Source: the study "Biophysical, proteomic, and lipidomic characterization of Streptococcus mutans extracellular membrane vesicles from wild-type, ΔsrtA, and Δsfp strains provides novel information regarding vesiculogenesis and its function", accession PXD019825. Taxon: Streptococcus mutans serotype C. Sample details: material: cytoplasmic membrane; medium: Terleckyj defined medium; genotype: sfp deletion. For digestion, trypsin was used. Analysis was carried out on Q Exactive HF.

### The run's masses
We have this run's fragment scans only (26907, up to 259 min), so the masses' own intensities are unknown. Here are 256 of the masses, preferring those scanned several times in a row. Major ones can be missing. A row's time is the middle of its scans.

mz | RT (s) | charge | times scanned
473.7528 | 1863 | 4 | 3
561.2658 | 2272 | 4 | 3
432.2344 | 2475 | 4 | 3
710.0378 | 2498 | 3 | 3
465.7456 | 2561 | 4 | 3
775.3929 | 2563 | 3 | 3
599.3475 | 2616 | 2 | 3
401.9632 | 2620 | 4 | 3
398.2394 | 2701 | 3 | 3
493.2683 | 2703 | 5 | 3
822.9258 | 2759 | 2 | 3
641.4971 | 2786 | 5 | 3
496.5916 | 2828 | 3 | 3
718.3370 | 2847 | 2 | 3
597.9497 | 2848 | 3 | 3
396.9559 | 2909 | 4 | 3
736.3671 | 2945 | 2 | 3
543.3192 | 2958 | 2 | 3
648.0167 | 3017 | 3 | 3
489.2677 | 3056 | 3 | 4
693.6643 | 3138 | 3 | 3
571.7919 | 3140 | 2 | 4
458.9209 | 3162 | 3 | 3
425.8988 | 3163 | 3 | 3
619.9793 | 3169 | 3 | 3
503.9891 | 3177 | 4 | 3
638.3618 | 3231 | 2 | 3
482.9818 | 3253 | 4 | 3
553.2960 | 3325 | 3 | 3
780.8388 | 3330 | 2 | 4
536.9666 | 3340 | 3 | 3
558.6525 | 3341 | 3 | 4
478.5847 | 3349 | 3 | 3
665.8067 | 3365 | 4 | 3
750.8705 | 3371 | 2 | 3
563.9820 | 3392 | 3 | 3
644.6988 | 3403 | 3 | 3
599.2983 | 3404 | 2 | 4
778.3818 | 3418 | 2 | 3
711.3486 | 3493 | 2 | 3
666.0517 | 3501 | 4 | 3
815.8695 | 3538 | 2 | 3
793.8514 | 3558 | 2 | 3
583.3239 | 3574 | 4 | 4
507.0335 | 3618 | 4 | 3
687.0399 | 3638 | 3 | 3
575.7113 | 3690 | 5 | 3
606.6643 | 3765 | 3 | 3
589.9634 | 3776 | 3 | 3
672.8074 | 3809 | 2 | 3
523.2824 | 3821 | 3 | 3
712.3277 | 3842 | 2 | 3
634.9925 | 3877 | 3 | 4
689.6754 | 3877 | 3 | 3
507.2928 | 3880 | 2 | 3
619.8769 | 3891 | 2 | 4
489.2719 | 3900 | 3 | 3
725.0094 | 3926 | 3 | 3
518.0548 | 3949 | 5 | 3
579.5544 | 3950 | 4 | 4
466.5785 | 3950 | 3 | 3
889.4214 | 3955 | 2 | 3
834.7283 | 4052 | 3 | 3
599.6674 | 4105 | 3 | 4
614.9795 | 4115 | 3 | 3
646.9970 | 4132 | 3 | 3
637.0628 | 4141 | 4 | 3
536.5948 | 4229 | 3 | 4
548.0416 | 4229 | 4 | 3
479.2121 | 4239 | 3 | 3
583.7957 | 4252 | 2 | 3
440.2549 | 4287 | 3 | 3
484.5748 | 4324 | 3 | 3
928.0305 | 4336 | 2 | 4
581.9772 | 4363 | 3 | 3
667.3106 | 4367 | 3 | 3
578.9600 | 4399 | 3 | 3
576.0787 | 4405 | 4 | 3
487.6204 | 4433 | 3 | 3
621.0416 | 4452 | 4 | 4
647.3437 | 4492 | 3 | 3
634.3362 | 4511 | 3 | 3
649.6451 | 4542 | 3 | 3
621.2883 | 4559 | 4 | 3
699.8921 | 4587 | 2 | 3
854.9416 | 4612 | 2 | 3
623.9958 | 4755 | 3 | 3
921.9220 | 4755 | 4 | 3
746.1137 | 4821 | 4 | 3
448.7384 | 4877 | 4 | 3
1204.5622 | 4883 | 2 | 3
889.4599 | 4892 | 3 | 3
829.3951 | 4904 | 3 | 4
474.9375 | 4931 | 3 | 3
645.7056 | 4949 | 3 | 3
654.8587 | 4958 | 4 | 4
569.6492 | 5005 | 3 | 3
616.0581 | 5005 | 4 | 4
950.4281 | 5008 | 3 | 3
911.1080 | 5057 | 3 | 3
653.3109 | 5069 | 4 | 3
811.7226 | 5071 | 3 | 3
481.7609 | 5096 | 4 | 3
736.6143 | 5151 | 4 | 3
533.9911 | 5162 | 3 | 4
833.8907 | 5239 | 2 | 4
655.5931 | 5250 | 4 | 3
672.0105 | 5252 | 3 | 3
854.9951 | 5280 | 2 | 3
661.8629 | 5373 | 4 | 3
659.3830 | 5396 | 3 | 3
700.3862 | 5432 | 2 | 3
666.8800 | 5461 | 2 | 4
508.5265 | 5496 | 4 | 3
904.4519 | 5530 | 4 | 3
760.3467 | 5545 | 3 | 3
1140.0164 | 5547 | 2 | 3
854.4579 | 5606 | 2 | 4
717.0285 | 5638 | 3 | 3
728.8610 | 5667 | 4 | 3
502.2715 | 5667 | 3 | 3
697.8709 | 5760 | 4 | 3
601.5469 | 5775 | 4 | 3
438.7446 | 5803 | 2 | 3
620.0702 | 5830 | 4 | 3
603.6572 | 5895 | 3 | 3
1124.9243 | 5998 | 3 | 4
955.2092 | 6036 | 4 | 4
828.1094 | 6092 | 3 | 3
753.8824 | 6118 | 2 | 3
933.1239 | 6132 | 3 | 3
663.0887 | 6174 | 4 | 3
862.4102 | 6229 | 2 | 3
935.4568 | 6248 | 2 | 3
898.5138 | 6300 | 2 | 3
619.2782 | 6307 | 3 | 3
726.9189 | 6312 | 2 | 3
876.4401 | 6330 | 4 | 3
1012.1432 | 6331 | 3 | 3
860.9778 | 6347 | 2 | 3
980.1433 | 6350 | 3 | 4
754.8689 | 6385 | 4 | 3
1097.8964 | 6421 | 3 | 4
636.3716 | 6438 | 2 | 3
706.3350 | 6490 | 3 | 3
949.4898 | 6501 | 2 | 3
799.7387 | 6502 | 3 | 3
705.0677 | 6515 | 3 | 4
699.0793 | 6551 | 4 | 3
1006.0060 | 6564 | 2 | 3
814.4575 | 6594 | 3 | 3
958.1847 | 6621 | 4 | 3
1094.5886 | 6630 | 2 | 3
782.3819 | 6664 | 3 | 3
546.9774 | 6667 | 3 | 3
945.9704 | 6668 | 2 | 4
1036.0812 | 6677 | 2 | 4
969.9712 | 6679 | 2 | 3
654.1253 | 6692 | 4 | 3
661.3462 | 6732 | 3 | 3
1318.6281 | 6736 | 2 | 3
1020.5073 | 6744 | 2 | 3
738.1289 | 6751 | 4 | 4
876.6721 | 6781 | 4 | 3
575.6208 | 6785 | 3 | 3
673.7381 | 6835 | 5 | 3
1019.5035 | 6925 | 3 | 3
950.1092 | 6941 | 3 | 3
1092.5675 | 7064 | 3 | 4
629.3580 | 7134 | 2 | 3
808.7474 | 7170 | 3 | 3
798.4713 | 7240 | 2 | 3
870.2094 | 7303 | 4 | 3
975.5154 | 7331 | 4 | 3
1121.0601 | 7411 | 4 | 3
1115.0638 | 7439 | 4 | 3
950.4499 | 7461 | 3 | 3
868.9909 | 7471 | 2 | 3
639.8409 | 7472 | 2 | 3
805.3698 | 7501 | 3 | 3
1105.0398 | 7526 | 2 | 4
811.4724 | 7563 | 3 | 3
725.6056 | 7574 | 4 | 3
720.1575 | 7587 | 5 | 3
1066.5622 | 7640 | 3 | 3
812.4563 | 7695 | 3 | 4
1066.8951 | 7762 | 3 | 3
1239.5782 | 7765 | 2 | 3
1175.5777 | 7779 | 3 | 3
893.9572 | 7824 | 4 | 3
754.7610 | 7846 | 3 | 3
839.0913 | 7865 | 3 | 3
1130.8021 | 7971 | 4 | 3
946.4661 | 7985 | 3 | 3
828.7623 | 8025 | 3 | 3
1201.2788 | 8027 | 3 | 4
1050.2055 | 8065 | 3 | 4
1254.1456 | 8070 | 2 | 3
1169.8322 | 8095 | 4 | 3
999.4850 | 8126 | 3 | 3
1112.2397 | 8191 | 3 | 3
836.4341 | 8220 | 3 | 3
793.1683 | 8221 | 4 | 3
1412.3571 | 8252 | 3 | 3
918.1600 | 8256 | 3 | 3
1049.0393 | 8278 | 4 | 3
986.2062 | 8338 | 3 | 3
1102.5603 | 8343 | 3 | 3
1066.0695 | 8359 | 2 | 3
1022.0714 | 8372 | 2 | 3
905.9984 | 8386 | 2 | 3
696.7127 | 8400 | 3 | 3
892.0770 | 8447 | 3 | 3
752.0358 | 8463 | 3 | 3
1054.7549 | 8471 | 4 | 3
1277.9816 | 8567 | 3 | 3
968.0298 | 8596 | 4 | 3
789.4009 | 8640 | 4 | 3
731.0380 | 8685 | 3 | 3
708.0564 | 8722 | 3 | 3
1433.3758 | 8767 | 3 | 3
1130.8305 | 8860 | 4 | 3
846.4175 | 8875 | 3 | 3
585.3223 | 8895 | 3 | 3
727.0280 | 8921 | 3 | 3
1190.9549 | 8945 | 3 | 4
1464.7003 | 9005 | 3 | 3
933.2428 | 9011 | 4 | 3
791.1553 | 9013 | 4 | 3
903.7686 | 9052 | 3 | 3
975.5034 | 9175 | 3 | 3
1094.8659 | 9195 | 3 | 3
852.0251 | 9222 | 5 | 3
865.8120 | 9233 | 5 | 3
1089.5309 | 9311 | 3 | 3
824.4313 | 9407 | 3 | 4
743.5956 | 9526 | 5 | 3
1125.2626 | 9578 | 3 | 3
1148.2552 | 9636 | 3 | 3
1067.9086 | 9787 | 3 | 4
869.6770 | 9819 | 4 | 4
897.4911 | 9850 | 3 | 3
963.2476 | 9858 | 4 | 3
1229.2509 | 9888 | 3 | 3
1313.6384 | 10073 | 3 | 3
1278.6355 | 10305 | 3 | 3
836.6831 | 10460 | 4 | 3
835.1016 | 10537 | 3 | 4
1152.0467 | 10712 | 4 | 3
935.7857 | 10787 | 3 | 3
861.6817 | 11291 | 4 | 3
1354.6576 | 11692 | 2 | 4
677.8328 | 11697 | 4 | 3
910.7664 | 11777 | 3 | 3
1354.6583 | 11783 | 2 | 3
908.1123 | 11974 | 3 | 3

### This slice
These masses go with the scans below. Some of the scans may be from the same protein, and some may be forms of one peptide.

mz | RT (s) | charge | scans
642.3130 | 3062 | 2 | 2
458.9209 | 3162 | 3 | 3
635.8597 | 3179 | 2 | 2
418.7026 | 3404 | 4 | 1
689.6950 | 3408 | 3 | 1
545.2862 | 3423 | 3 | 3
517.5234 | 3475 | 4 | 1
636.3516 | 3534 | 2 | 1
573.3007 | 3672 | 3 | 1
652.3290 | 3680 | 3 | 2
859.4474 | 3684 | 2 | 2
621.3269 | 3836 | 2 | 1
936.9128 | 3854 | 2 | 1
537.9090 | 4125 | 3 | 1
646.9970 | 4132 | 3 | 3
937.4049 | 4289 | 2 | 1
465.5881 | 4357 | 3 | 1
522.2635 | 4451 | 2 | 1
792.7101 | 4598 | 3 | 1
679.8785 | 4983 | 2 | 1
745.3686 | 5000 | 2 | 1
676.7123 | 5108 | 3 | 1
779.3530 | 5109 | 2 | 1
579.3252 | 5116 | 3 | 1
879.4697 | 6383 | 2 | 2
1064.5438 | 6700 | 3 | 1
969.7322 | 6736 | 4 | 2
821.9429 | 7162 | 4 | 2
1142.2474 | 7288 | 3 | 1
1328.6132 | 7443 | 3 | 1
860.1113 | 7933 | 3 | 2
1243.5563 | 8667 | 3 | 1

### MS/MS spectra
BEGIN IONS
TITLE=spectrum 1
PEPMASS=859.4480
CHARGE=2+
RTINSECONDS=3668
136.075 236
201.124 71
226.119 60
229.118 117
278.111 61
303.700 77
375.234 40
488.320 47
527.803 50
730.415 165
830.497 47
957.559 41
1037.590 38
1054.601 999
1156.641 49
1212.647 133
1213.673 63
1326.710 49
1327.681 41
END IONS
Assignment: EVYNGTPQVNQISLR
Probability correct: 0.99
Interpreted peaks: 375.234 y3; 488.320 y4; 730.415 y6; 957.559 y8; 1054.601 y9; 527.803 y9++; 1326.710 y12; 229.118 b2; 201.124 a2; 226.119 internal PQ; 278.111 internal YN; 136.075 imm. Y

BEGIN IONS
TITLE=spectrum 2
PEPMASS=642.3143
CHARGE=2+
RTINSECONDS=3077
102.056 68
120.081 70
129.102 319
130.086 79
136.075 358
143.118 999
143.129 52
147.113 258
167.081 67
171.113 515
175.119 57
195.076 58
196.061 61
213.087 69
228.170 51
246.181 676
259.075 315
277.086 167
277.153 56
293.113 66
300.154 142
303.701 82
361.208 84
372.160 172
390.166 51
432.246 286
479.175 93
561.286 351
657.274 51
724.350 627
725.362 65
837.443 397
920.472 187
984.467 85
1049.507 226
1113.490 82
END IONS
Assignment: AVEM(+15.99)LYEADVK
Probability correct: 0.99
Interpreted peaks: 147.113 y1; 246.181 y2; 361.208 y3; 432.246 y4; 561.286 y5; 724.350 y6; 837.443 y7; 984.467 y8; 171.113 b2; 300.154 b3; 129.102 y1-H2O; 130.086 y1-NH3; 228.170 y2-H2O; 920.472 y8-CH4SO; 1049.507 y9-CH4SO; 143.118 a2; 259.075 internal EM(+15.99)-H2O; 277.086 internal EM(+15.99); 277.153 internal LY; 293.113 internal YE; 372.160 internal EM(+15.99)L-H2O; 390.166 internal EM(+15.99)L; 479.175 internal YEAD; 102.056 imm. E; 136.075 imm. Y

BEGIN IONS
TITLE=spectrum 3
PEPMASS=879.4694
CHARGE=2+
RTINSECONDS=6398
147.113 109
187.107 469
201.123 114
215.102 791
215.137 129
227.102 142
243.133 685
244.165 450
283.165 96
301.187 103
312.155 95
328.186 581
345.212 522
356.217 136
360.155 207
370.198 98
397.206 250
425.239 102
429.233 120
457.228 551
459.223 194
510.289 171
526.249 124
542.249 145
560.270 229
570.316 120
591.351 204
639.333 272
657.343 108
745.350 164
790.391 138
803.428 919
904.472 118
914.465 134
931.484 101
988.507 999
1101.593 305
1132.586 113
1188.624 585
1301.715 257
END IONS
Assignment: DVLELSLGQPDFVTPK
Probability correct: 0.99
Interpreted peaks: 147.113 y1; 244.165 y2; 345.212 y3; 591.351 y5; 803.428 y7; 931.484 y8; 988.507 y9; 1101.593 y10; 1188.624 y11; 1301.715 y12; 215.102 b2; 328.186 b3; 457.228 b4; 570.316 b5; 657.343 b6; 914.465 y8-NH3; 639.333 b6-H2O; 187.107 a2; 429.233 a4; 201.123 internal LS; 215.137 internal LE-CO; 243.133 internal LE; 356.217 internal LEL; 360.155 internal PDF; 459.223 internal PDFV; 560.270 internal PDFVT

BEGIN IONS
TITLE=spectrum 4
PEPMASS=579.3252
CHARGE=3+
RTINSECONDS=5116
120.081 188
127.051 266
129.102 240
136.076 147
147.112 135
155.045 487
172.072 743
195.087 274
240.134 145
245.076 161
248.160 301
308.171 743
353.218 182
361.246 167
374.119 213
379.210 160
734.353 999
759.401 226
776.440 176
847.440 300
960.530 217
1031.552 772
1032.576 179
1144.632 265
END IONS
Assignment: GNLIGHIALIDEEITK
Probability correct: 0.99
Interpreted peaks: 147.112 y1; 248.160 y2; 361.246 y3; 734.353 y6; 847.440 y7; 960.530 y8; 1031.552 y9; 1144.632 y10; 172.072 b2; 776.440 b8; 129.102 y1-H2O; 155.045 b2-NH3; 759.401 b8-NH3; 195.087 internal GH; 245.076 internal DE; 308.171 internal IGH; 374.119 internal DEE; 379.210 internal GHIA

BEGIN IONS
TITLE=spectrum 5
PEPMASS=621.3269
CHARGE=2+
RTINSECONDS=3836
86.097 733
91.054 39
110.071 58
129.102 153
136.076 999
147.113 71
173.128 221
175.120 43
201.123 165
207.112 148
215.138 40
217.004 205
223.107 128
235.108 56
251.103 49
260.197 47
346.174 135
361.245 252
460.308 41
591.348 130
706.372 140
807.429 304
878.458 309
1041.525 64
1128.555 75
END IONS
Assignment: LSYATDMVTLK
Probability correct: 0.99
Interpreted peaks: 147.113 y1; 260.197 y2; 361.245 y3; 460.308 y4; 591.348 y5; 706.372 y6; 807.429 y7; 878.458 y8; 1041.525 y9; 1128.555 y10; 201.123 b2; 129.102 y1-H2O; 346.174 b3-H2O; 173.128 a2; 207.112 internal YA-CO; 215.138 internal TL; 223.107 internal SY-CO; 235.108 internal YA; 251.103 internal SY; 86.097 imm. L/I; 136.076 imm. Y

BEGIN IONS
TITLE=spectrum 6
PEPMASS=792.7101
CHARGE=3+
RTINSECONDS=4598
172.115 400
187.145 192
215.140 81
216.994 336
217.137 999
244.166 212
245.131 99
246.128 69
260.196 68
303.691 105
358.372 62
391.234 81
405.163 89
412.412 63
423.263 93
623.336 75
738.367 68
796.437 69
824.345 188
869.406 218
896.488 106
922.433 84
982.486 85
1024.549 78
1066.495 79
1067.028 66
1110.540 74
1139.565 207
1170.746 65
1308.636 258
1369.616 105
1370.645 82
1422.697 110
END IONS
Assignment: MIC(+57.02)INNAHNPTGAIMDEAYLK
Probability correct: 0.99
Interpreted peaks: 260.196 y2; 423.263 y3; 623.336 y5; 738.367 y6; 869.406 y7; 982.486 y8; 1110.540 y10; 1308.636 y12; 1422.697 y13; 1066.495 y19++; 245.131 b2; 405.163 b3; 217.137 a2

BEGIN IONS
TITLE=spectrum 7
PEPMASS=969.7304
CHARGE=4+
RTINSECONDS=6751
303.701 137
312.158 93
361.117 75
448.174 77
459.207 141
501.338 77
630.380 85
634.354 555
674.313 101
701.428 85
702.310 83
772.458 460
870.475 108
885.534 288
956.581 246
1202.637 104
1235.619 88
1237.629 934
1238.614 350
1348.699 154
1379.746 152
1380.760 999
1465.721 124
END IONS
Assignment: no confident match

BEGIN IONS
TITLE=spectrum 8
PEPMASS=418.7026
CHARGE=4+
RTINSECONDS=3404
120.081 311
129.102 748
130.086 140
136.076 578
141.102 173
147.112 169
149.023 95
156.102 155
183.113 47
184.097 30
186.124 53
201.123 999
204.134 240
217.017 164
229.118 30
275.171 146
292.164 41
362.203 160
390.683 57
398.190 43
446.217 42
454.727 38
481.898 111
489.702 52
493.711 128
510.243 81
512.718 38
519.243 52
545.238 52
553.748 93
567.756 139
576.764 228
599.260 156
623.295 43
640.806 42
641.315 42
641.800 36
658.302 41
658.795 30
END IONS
Assignment: none found

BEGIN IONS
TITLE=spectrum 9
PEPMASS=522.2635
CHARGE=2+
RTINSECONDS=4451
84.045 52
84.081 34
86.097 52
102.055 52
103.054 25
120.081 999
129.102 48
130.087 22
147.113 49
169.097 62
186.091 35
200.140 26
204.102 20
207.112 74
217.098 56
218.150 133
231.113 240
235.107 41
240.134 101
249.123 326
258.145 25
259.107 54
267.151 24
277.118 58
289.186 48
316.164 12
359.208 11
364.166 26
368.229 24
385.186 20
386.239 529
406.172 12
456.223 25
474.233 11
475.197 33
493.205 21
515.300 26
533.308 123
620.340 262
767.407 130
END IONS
Assignment: EFFSFPAAK
Probability correct: 0.99
Interpreted peaks: 147.113 y1; 218.150 y2; 289.186 y3; 386.239 y4; 533.308 y5; 620.340 y6; 767.407 y7; 277.118 b2; 129.102 y1-H2O; 130.087 y1-NH3; 200.140 y2-H2O; 368.229 y4-H2O; 259.107 b2-H2O; 406.172 b3-H2O; 493.205 b4-H2O; 102.055 a1; 249.123 a2; 169.097 internal PA; 207.112 internal FS-CO; 217.098 internal FS-H2O; 235.107 internal FS; 240.134 internal PAA; 316.164 internal FPA; 84.045 imm. E-H2O; 84.081 imm. K-NH3; 120.081 imm. F

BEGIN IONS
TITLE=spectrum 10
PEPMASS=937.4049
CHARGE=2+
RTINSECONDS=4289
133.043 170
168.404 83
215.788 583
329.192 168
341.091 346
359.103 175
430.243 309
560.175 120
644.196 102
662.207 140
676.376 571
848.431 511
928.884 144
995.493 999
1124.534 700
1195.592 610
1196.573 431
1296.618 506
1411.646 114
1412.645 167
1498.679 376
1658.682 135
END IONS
Assignment: QSC(+57.02)SN(+0.98)TAEFGDFVTGPR
Probability correct: 0.99
Interpreted peaks: 329.192 y3; 430.243 y4; 676.376 y6; 848.431 y8; 995.493 y9; 1124.534 y10; 1296.618 y12; 1411.646 y13; 1498.679 y14; 359.103 b3-NH3; 560.175 b5-H2O; 662.207 b6-NH3; 928.884 p-NH3++; 133.043 imm. C(cam); 1412.645 y13 isotope

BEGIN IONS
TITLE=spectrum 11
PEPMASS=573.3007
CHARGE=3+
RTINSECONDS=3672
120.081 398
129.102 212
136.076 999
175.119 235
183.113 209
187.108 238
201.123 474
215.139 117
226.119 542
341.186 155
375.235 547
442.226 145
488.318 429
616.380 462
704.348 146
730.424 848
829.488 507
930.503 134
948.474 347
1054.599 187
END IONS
The same neutral mass as scan 1, at another charge and at about the same time. Shared peaks include scan 1's y3, y4, y6 and y9.
Assignment: EVYNGTPQVNQISLR
Probability correct: 0.99
Interpreted peaks: 175.119 y1; 375.235 y3; 488.318 y4; 616.380 y5; 730.424 y6; 829.488 y7; 1054.599 y9; 201.123 a2; 226.119 internal PQ; 136.076 imm. Y

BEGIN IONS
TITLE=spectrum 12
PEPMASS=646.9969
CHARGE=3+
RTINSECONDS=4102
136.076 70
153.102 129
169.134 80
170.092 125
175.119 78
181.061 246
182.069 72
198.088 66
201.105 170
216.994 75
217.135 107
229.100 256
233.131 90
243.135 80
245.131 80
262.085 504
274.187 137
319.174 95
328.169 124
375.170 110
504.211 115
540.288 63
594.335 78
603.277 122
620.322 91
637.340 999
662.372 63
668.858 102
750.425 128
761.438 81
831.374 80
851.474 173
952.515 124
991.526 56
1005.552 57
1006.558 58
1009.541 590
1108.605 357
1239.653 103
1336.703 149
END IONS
Assignment: NM(+15.99)IEVPMVGTTIPHEVR
Probability correct: 0.99
Interpreted peaks: 175.119 y1; 274.187 y2; 540.288 y4; 637.340 y5; 319.174 y5++; 750.425 y6; 851.474 y7; 952.515 y8; 1009.541 y9; 1108.605 y10; 1239.653 y11; 1336.703 y12; 668.858 y12++; 262.085 b2; 375.170 b3; 504.211 b4; 603.277 b5; 831.374 b7; 991.526 y9-H2O; 198.088 b2-CH4SO; 201.105 internal PM-CO; 229.100 internal PM; 243.135 internal IE; 328.169 internal VPM

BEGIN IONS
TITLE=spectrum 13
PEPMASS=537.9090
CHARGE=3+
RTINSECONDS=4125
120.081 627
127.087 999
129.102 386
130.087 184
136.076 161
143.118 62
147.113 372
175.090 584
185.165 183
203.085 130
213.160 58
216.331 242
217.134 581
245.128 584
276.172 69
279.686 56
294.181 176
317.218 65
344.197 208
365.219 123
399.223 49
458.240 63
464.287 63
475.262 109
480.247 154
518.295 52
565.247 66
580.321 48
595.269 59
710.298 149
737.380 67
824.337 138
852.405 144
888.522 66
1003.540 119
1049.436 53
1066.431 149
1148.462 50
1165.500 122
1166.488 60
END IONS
Assignment: AMPFVNQNDDDAFK
Probability correct: 0.99
Interpreted peaks: 147.113 y1; 294.181 y2; 365.219 y3; 480.247 y4; 595.269 y5; 710.298 y6; 824.337 y7; 1066.431 y9; 1165.500 y10; 203.085 b2; 129.102 y1-H2O; 130.087 y1-NH3; 1049.436 y9-NH3; 175.090 a2; 344.197 internal PFV; 458.240 internal PFVN; 120.081 imm. F
Likely also present: FKELLQDGSEFGIK/3 at m/z 537.62, with 276.172 b2; 317.218 y3; 464.287 y4; 518.295 b4; 737.380 y7; 852.405 y8

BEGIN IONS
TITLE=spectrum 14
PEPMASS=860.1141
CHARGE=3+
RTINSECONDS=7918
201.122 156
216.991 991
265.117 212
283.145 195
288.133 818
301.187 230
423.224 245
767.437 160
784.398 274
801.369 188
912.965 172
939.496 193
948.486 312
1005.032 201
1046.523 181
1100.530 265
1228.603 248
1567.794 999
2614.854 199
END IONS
Assignment: ASFYTIASGLPELKDAISQYFEK
Probability correct: 0.90
Interpreted peaks: 423.224 y3; 801.369 y6; 1100.530 y9; 1228.603 y10; 1567.794 y13; 784.398 y13++; 912.965 y16++; 948.486 y17++; 1005.032 y18++; 939.496 y17-H2O++; 288.133 b3-H2O; 201.122 internal IS; 265.117 internal YT

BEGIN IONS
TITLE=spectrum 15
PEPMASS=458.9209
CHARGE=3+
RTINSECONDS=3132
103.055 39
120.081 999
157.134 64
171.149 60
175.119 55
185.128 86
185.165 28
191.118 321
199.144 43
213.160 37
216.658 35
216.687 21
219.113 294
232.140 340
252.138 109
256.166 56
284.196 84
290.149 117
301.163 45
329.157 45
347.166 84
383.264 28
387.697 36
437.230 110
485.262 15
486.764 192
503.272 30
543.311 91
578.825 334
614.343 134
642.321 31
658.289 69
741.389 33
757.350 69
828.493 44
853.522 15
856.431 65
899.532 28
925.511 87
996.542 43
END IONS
Assignment: FAALVVVGDRN(+0.98)GR
Probability correct: 0.99
Interpreted peaks: 175.119 y1; 232.140 y2; 347.166 y3; 503.272 y4; 252.138 y4++; 387.697 y7++; 437.230 y8++; 486.764 y9++; 543.311 y10++; 578.825 y11++; 614.343 y12++; 219.113 b2; 290.149 b3; 658.289 y6-NH3; 329.157 y6-H2O++; 856.431 y8-NH3; 191.118 a2; 157.134 internal AL-CO; 171.149 internal VV-CO; 185.128 internal AL; 185.165 internal LV-CO; 199.144 internal VV; 213.160 internal LV; 256.166 internal AAL; 284.196 internal ALV; 383.264 internal ALVV; 120.081 imm. F

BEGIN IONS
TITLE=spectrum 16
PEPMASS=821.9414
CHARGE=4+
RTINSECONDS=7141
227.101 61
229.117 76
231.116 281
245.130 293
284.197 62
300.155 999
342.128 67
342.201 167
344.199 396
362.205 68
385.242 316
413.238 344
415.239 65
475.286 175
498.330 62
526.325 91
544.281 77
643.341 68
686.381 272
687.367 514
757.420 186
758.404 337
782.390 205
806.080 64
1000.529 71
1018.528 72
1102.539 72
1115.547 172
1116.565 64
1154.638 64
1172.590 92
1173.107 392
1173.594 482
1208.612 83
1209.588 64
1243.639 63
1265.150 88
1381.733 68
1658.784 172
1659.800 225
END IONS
Assignment: LADIIMVLAPDEIQKDIYKDEIAPN(+0.98)LSAGK
Probability correct: 0.90
Interpreted peaks: 362.205 y4; 475.286 y5; 687.367 y7; 758.404 y8; 1000.529 y10; 1115.547 y11; 1243.639 y12; 1173.107 y21++; 782.390 y21+++; 1208.612 y22++; 806.080 y22+++; 1265.150 y23++; 300.155 b3; 413.238 b4; 526.325 b5; 344.199 y4-H2O; 385.242 a4; 498.330 a5; 229.117 internal DI; 231.116 internal MV; 245.130 internal IM; 284.197 internal VLA; 342.128 internal PDE; 342.201 internal DII; 415.239 internal MVLA

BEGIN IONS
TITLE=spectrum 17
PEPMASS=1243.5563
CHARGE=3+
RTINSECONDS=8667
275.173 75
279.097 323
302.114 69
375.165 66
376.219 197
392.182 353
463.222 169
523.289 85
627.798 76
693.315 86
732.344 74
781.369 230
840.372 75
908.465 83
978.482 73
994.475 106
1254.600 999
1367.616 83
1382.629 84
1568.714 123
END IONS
Assignment: DYLAFTFQDDSGEISGN(+0.98)LWDAQPYNVEEFTAGK
Probability correct: 0.55
Alternative assignments: DYLAFTFQDDSGEISGNLWDAQPYNVEEFTAGK with an M+1 precursor (confidence 0.25); DYLAFTFQ(+0.98)DDSGEISGNLWDAQPYNVEEFTAGK (confidence 0.10)
Either deamidation, or the instrument picked a heavier isotope.
Interpreted peaks (top candidate): 275.173 y3; 376.219 y4; 523.289 y5; 781.369 y7; 994.475 y9; 1254.600 y11; 627.798 y11++; 1568.714 y14; 279.097 b2; 392.182 b3; 463.222 b4; 693.315 b6-H2O; 302.114 internal WD; 375.165 internal PYN

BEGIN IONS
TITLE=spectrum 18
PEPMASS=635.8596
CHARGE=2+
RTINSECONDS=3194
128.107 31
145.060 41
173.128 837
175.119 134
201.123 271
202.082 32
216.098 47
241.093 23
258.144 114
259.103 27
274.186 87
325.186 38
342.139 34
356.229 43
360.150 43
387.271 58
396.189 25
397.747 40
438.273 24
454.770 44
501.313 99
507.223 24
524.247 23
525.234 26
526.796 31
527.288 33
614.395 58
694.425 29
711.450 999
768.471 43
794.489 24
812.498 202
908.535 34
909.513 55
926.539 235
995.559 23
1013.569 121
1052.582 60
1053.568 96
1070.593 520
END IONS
Assignment: SLGSNTPINIVR
Probability correct: 0.99
Interpreted peaks: 175.119 y1; 274.186 y2; 387.271 y3; 501.313 y4; 614.395 y5; 711.450 y6; 356.229 y6++; 812.498 y7; 926.539 y8; 1013.569 y9; 1070.593 y10; 201.123 b2; 258.144 b3; 694.425 y6-NH3; 794.489 y7-H2O; 397.747 y7-H2O++; 908.535 y8-H2O; 909.513 y8-NH3; 454.770 y8-H2O++; 995.559 y9-H2O; 1052.582 y10-H2O; 1053.568 y10-NH3; 526.796 y10-H2O++; 527.288 y10-NH3++; 173.128 a2; 145.060 internal GS; 202.082 internal SN; 216.098 internal NT; 241.093 internal GSN-H2O; 259.103 internal GSN; 325.186 internal PIN; 360.150 internal GSNT; 438.273 internal PINI

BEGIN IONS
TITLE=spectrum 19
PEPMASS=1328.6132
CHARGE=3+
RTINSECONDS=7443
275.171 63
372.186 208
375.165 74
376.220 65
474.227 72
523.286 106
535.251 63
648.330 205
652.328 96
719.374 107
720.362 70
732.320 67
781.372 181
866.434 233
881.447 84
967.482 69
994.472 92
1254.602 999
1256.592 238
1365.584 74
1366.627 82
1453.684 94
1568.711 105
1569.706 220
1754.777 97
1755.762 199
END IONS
Assignment: AGKDYLAFTFQDDSGEISGNLWDAQPYNVEEFTAGK
Probability correct: 0.90
Interpreted peaks: 275.171 y3; 376.220 y4; 523.286 y5; 652.328 y6; 781.372 y7; 994.472 y9; 1254.602 y11; 1453.684 y13; 1568.711 y14; 1754.777 y15; 1256.592 y23++; 372.186 b4; 535.251 b5; 648.330 b6; 719.374 b7; 866.434 b8; 967.482 b9; 375.165 internal PYN; 732.320 internal PYNVEE

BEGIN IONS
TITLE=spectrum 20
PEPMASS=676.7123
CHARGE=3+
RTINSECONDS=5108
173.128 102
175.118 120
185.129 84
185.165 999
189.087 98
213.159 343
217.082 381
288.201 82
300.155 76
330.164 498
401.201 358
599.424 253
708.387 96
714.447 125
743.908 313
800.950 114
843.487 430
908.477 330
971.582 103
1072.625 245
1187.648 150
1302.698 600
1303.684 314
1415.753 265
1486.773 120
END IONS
Assignment: VLSELAIDDTKEDVIVLR
Probability correct: 0.99
Interpreted peaks: 175.118 y1; 288.201 y2; 599.424 y5; 714.447 y6; 843.487 y7; 971.582 y8; 1072.625 y9; 1187.648 y10; 1302.698 y11; 1415.753 y12; 708.387 y12++; 743.908 y13++; 908.477 y16++; 213.159 b2; 185.165 a2; 185.129 internal LA; 189.087 internal SE-CO; 217.082 internal SE; 300.155 internal AID; 330.164 internal LSE; 401.201 internal SELA

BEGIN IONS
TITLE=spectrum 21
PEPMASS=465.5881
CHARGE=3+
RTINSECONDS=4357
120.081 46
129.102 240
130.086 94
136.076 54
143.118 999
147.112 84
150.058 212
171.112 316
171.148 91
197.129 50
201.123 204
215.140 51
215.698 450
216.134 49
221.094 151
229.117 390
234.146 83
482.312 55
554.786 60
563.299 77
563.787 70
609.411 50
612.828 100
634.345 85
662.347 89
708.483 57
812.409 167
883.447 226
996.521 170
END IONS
Assignment: AVVELAGVADITSK, carrying a sodium ion in place of a proton (+21.982 Da) at an undetermined site
Probability correct: 0.90
Interpreted peaks: 147.112 y1; 234.146 y2; 812.409 y8; 883.447 y9; 996.521 y10; 563.299 y11++; 612.828 y12++; 662.347 y13++; 171.112 b2; 129.102 y1-H2O; 130.086 y1-NH3; 216.134 y2-H2O; 554.786 y11-NH3++; 143.118 a2; 197.129 internal IT-H2O; 201.123 internal VE-CO; 215.140 internal IT; 229.117 internal VE

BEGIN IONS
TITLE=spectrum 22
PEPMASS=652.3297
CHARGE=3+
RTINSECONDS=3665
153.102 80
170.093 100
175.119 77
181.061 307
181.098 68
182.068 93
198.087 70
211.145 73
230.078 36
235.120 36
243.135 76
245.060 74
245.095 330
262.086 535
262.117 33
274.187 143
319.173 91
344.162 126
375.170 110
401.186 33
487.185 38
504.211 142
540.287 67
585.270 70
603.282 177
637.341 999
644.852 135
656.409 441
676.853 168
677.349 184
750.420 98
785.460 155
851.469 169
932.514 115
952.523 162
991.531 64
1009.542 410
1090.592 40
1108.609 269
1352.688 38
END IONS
Relative to scan 12, the neutral mass is about 16.00 Da heavier. Shared peaks include that scan's y4, y5, y5++, y6, y7, y8, y9 and y10. Shifted by that mass, divided by the ion's charge: that scan's y12 to 1352.688, y12++ to 676.853.
Assignment: NM(+15.99)IEVPM(+15.99)VGTTIPHEVR
Probability correct: 0.99
Interpreted peaks: 175.119 y1; 274.187 y2; 540.287 y4; 637.341 y5; 319.173 y5++; 750.420 y6; 851.469 y7; 952.523 y8; 1009.542 y9; 1108.609 y10; 1352.688 y12; 676.853 y12++; 262.086 b2; 375.170 b3; 504.211 b4; 603.282 b5; 991.531 y9-H2O; 1090.592 y10-H2O; 644.852 y12-CH4SO++; 198.087 b2-CH4SO; 245.060 b2-NH3; 487.185 b4-NH3; 585.270 b5-H2O; 211.145 internal IP; 235.120 internal PH; 243.135 internal IE; 245.095 internal PM(+15.99); 344.162 internal VPM(+15.99); 401.186 internal PM(+15.99)VG; 677.349 y12++ isotope

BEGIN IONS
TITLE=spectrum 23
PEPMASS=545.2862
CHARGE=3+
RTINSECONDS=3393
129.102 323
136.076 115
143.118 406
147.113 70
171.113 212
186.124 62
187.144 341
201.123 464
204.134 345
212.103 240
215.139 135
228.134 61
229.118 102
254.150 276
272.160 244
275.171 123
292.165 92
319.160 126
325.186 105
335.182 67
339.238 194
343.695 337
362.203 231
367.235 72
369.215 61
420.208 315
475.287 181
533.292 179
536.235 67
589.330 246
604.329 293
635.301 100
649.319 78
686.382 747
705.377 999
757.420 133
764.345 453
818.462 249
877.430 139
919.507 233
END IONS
Assignment: DIYKDEIAPNLSAGK
Probability correct: 0.99
Interpreted peaks: 147.113 y1; 204.134 y2; 275.171 y3; 362.203 y4; 475.287 y5; 589.330 y6; 686.382 y7; 343.695 y7++; 757.420 y8; 229.118 b2; 635.301 b5; 764.345 b6; 877.430 b7; 129.102 y1-H2O; 186.124 y2-H2O; 335.182 y7-NH3++; 201.123 a2; 212.103 internal PN; 228.134 internal NL; 292.165 internal YK; 325.186 internal PNL; 536.235 internal YKDE; 136.076 imm. Y
Likely also present: GLTITAITDGK/2 at m/z 545.31, with 171.113 b2; 272.160 b3; 319.160 y3; 420.208 y4; 533.292 y5; 604.329 y6; 705.377 y7; 818.462 y8; 919.507 y9

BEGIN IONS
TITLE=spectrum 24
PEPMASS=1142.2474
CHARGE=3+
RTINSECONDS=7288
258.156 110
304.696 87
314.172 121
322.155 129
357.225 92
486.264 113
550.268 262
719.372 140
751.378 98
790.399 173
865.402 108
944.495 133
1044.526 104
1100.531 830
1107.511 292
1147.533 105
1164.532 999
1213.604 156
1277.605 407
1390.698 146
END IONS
Assignment: IVSQTTSNLTTAAQYAAIEALIGNQDTVEVM(+15.99)R
Probability correct: 0.90
Interpreted peaks: 322.155 y2; 550.268 y4; 865.402 y7; 1107.511 y9; 1164.532 y10; 1277.605 y11; 1390.698 y12; 944.495 b9; 258.156 y2-CH4SO; 357.225 y3-CH4SO; 486.264 y4-CH4SO; 1100.531 y10-CH4SO; 314.172 internal AIE

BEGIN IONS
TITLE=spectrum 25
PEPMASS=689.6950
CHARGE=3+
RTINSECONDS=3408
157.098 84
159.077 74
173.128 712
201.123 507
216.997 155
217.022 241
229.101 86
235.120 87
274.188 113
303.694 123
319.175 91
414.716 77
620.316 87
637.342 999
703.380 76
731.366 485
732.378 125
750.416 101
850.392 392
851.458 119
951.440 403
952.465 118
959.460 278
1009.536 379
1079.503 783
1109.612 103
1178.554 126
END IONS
Against scan 22, the neutral mass is about 112.10 Da heavier. Recurring here: scan 22's y2, y5, y5++, y6, y7 and y9.
Assignment: KNM(+15.99)IEVPMVGTTIPHEVR
Probability correct: 0.90
Interpreted peaks: 274.188 y2; 637.342 y5; 319.175 y5++; 750.416 y6; 851.458 y7; 1009.536 y9; 731.366 b6; 414.716 b7++; 959.460 b8; 620.316 y5-NH3; 703.380 a6

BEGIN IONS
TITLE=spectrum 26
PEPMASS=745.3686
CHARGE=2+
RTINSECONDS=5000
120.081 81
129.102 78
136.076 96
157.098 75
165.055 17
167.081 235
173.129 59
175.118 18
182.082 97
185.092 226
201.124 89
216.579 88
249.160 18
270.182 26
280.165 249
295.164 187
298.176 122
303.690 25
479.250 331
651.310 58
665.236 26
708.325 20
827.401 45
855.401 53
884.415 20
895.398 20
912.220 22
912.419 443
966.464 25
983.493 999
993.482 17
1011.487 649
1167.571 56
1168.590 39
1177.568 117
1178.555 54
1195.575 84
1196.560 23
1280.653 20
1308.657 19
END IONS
Assignment: RTYTEGFGVPSLY
Probability correct: 0.99
Interpreted peaks: 182.082 y1; 295.164 y2; 479.250 y4; 651.310 b5; 708.325 b6; 855.401 b7; 912.419 b8; 1011.487 b9; 1195.575 b11; 1308.657 b12; 895.398 b8-NH3; 993.482 b9-H2O; 1177.568 b11-H2O; 1178.555 b11-NH3; 827.401 a7; 983.493 a9; 1167.571 a11; 129.102 internal GV-CO; 157.098 internal GV; 167.081 internal PS-H2O; 173.129 internal SL-CO; 185.092 internal PS; 201.124 internal SL; 280.165 internal PSL-H2O; 298.176 internal PSL; 120.081 imm. F; 136.076 imm. Y

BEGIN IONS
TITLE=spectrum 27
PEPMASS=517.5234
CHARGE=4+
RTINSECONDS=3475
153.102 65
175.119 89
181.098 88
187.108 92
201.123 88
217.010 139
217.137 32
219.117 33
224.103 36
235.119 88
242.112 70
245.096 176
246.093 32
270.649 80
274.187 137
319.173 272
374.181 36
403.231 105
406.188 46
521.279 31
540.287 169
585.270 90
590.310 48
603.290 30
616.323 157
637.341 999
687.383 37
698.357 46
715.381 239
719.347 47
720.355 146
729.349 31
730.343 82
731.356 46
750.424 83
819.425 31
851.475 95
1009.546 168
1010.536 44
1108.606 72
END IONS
The same neutral mass as scan 25, in a different charge state. A modification may sit on another residue here, which would move the fragments between the two sites. Shared peaks include that scan's y2, y5, y5++, y6, y7 and y9.
Assignment: KNMIEVPM(+15.99)VGTTIPHEVR
Probability correct: 0.99
Interpreted peaks: 175.119 y1; 274.187 y2; 403.231 y3; 540.287 y4; 270.649 y4++; 637.341 y5; 319.173 y5++; 750.424 y6; 851.475 y7; 1009.546 y9; 1108.606 y10; 374.181 b3; 616.323 b5; 715.381 b6; 698.357 b6-NH3; 687.383 a6; 235.119 internal PH; 245.096 internal PM(+15.99); 246.093 internal NM

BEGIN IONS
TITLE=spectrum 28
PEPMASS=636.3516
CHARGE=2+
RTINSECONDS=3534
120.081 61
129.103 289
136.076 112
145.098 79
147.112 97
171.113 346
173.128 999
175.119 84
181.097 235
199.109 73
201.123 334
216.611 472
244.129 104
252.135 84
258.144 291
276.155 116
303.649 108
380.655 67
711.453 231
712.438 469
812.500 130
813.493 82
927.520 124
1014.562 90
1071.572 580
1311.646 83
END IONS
Compared with scan 18, the neutral mass is about 0.98 Da heavier. The peaks in common include scan 18's b2, b3, y1, y6 and y7. Moved by the same mass: scan 18's y8 to 927.520, y9 to 1014.562, y10 to 1071.572.
Assignment: SLGSN(+0.98)TPINIVR
Probability correct: 0.80
Alternative assignments: SLGSNTPIN(+0.98)IVR (confidence 0.15)
The doubt is over which residue is modified.
Interpreted peaks (top candidate): 175.119 y1; 711.453 y6; 812.500 y7; 927.520 y8; 1014.562 y9; 1071.572 y10; 201.123 b2; 258.144 b3; 173.128 a2; 171.113 internal LG; 181.097 internal TP-H2O; 199.109 internal TP

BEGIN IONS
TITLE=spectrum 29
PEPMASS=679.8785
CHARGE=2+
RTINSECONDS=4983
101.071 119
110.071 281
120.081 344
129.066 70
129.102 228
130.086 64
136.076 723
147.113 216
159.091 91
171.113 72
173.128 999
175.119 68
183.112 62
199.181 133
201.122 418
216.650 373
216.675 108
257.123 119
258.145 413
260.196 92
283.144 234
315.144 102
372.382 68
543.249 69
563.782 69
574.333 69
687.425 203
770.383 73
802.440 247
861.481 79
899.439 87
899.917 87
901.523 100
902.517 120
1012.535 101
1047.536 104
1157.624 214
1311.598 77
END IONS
Assignment: SLGAQVDLWQIK with an M+1 precursor
Probability correct: 0.99
Interpreted peaks: 147.113 y1; 260.196 y2; 574.333 y4; 687.425 y5; 802.440 y6; 901.523 y7; 1157.624 y10; 201.122 b2; 258.145 b3; 129.102 y1-H2O; 130.086 y1-NH3; 1012.535 y8-NH3; 183.112 b2-H2O; 173.128 a2; 129.066 internal GA; 171.113 internal LG; 257.123 internal GAQ; 315.144 internal WQ; 101.071 imm. Q; 159.091 imm. W

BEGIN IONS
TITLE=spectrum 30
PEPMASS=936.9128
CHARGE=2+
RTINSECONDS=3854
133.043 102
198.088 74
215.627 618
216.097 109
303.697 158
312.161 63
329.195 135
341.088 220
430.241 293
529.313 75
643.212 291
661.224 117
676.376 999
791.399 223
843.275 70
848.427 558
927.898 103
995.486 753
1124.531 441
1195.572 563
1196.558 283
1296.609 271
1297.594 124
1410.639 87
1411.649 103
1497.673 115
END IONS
Compared with scan 10, the neutral mass is about 0.98 Da lighter. The peaks in common include that scan's y3, y4, y6, y8, y9, y10 and y12. Shifted by that mass: that scan's y13 to 1410.639, y14 to 1497.673.
Assignment: QSC(+57.02)SNTAEFGDFVTGPR
Probability correct: 0.99
Interpreted peaks: 329.195 y3; 430.241 y4; 529.313 y5; 676.376 y6; 791.399 y7; 848.427 y8; 995.486 y9; 1124.531 y10; 1195.572 y11; 1296.609 y12; 1410.639 y13; 1497.673 y14; 216.097 b2; 312.161 y3-NH3; 198.088 b2-H2O; 661.224 b6-NH3; 927.898 p-H2O++; 133.043 imm. C(cam); 1411.649 y13 isotope

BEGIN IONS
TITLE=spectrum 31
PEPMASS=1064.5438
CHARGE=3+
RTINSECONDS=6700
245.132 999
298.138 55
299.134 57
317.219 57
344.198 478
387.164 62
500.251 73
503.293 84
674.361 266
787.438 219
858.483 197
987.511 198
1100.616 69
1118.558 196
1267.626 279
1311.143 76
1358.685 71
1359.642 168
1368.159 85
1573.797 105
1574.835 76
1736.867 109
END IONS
Assignment: MIVLNSPSNPTGMIYSKEELEAIGNWAVK
Probability correct: 0.99
Interpreted peaks: 317.219 y3; 503.293 y4; 674.361 y6; 787.438 y7; 858.483 y8; 987.511 y9; 1100.616 y10; 1358.685 y12; 1573.797 y14; 1736.867 y15; 1118.558 y20++; 1267.626 y23++; 1311.143 y24++; 1368.159 y25++; 245.132 b2; 344.198 b3; 1359.642 y25-NH3++; 299.134 internal NSP; 387.164 internal PTGM; 500.251 internal PTGMI

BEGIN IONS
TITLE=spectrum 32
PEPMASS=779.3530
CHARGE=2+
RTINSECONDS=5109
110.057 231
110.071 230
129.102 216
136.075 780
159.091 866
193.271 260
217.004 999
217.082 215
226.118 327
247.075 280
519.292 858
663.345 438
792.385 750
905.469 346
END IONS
Assignment: MDYGWIEGSPQFK
Probability correct: 0.90
Interpreted peaks: 519.292 y4; 663.345 y6; 792.385 y7; 905.469 y8; 247.075 b2; 129.102 y1-H2O; 226.118 internal PQ; 136.075 imm. Y; 159.091 imm. W

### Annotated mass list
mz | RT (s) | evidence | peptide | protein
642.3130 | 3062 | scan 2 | AVEM(+15.99)LYEADVK | ilvC
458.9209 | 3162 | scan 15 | FAALVVVGDRN(+0.98)GR | rpsE
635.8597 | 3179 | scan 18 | SLGSNTPINIVR | rpsE
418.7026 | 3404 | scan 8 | unknown | -
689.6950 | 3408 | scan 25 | KNM(+15.99)IEVPMVGTTIPHEVR | rpsE
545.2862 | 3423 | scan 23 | DIYKDEIAPNLSAGK | ilvC
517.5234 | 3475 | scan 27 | KNMIEVPM(+15.99)VGTTIPHEVR | rpsE
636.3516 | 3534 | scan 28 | SLGSN(+0.98)TPINIVR (site uncertain) | rpsE
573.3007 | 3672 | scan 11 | EVYNGTPQVNQISLR | 3'-5' exoribonuclease YhaM family protein (A0AAX1K0H1)
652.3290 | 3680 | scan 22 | NM(+15.99)IEVPM(+15.99)VGTTIPHEVR | rpsE
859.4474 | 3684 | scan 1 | EVYNGTPQVNQISLR | 3'-5' exoribonuclease YhaM family protein (A0AAX1K0H1)
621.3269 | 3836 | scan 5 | LSYATDMVTLK | aspB
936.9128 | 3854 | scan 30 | QSC(+57.02)SNTAEFGDFVTGPR | ilvC
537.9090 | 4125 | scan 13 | AMPFVNQNDDDAFK | ilvC
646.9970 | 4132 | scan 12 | NM(+15.99)IEVPMVGTTIPHEVR | rpsE
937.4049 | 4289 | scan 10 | QSC(+57.02)SN(+0.98)TAEFGDFVTGPR | ilvC
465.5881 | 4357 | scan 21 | AVVELAGVADITSK and a sodium ion in place of a proton (+21.982 Da), position not fixed by the fragments | rpsE
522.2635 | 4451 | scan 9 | EFFSFPAAK | 3'-5' exoribonuclease YhaM family protein (A0AAX1K0H1)
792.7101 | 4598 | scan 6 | MIC(+57.02)INNAHNPTGAIMDEAYLK | Aminotransferase (A0AAX1K4P7)
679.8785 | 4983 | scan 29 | SLGAQVDLWQIK with an M+1 precursor | Aminotransferase (A0AAX1K4P7)
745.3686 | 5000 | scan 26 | RTYTEGFGVPSLY | ilvC
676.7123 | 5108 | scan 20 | VLSELAIDDTKEDVIVLR | 3'-5' exoribonuclease YhaM family protein (A0AAX1K0H1)
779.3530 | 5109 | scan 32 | MDYGWIEGSPQFK | Aminotransferase (A0AAX1K4P7)
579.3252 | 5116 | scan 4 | GNLIGHIALIDEEITK | 3'-5' exoribonuclease YhaM family protein (A0AAX1K0H1)
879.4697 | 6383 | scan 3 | DVLELSLGQPDFVTPK | aspB
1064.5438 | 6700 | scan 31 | MIVLNSPSNPTGMIYSKEELEAIGNWAVK | a variant or close relative of aspB
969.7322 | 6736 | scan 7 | unknown | -
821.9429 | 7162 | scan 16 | LADIIMVLAPDEIQKDIYKDEIAPN(+0.98)LSAGK | ilvC
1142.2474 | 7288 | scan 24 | IVSQTTSNLTTAAQYAAIEALIGNQDTVEVM(+15.99)R | aspB
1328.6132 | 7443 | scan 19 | AGKDYLAFTFQDDSGEISGNLWDAQPYNVEEFTAGK | 3'-5' exoribonuclease YhaM family protein (A0AAX1K0H1)
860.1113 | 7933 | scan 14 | ASFYTIASGLPELKDAISQYFEK | aspB
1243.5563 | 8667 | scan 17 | DYLAFTFQDDSGEISGN(+0.98)LWDAQPYNVEEFTAGK (uncertain) | 3'-5' exoribonuclease YhaM family protein (A0AAX1K0H1)

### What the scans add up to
- Scans 1, 4, 9, 11, 17, 19 and 20: 6 peptides of 3'-5' exoribonuclease YhaM family protein (IGS65_006085, A0AAX1K0H1). These scans cover residues 28-63, 72-86, 140-148 and 211-244 of its 322 residues.
- Scans 2, 10, 13, 16, 23, 26 and 30: 6 peptides of Ketol-acid reductoisomerase (NADP(+)) (ilvC, Q8DW43). These scans cover residues 2-12, 73-102, 139-151, 249-265 and 324-337 of its 340 residues.
- Scans 3, 5, 14, 24 and 31: 5 peptides of Asparagine--oxo-acid transaminase (aspB, Q8DTM1) or of its close relatives.
- Scans 6, 29 and 32: 3 peptides of Aminotransferase (IGS65_004045, A0AAX1K4P7). These scans cover residues 56-68, 123-134 and 156-176 of its 378 residues.
- Scans 12, 15, 18, 21, 22, 25, 27 and 28: 5 peptides of Small ribosomal subunit protein uS5 (rpsE, P59125). These scans cover residues 32-44, 68-85 and 112-137 of its 164 residues.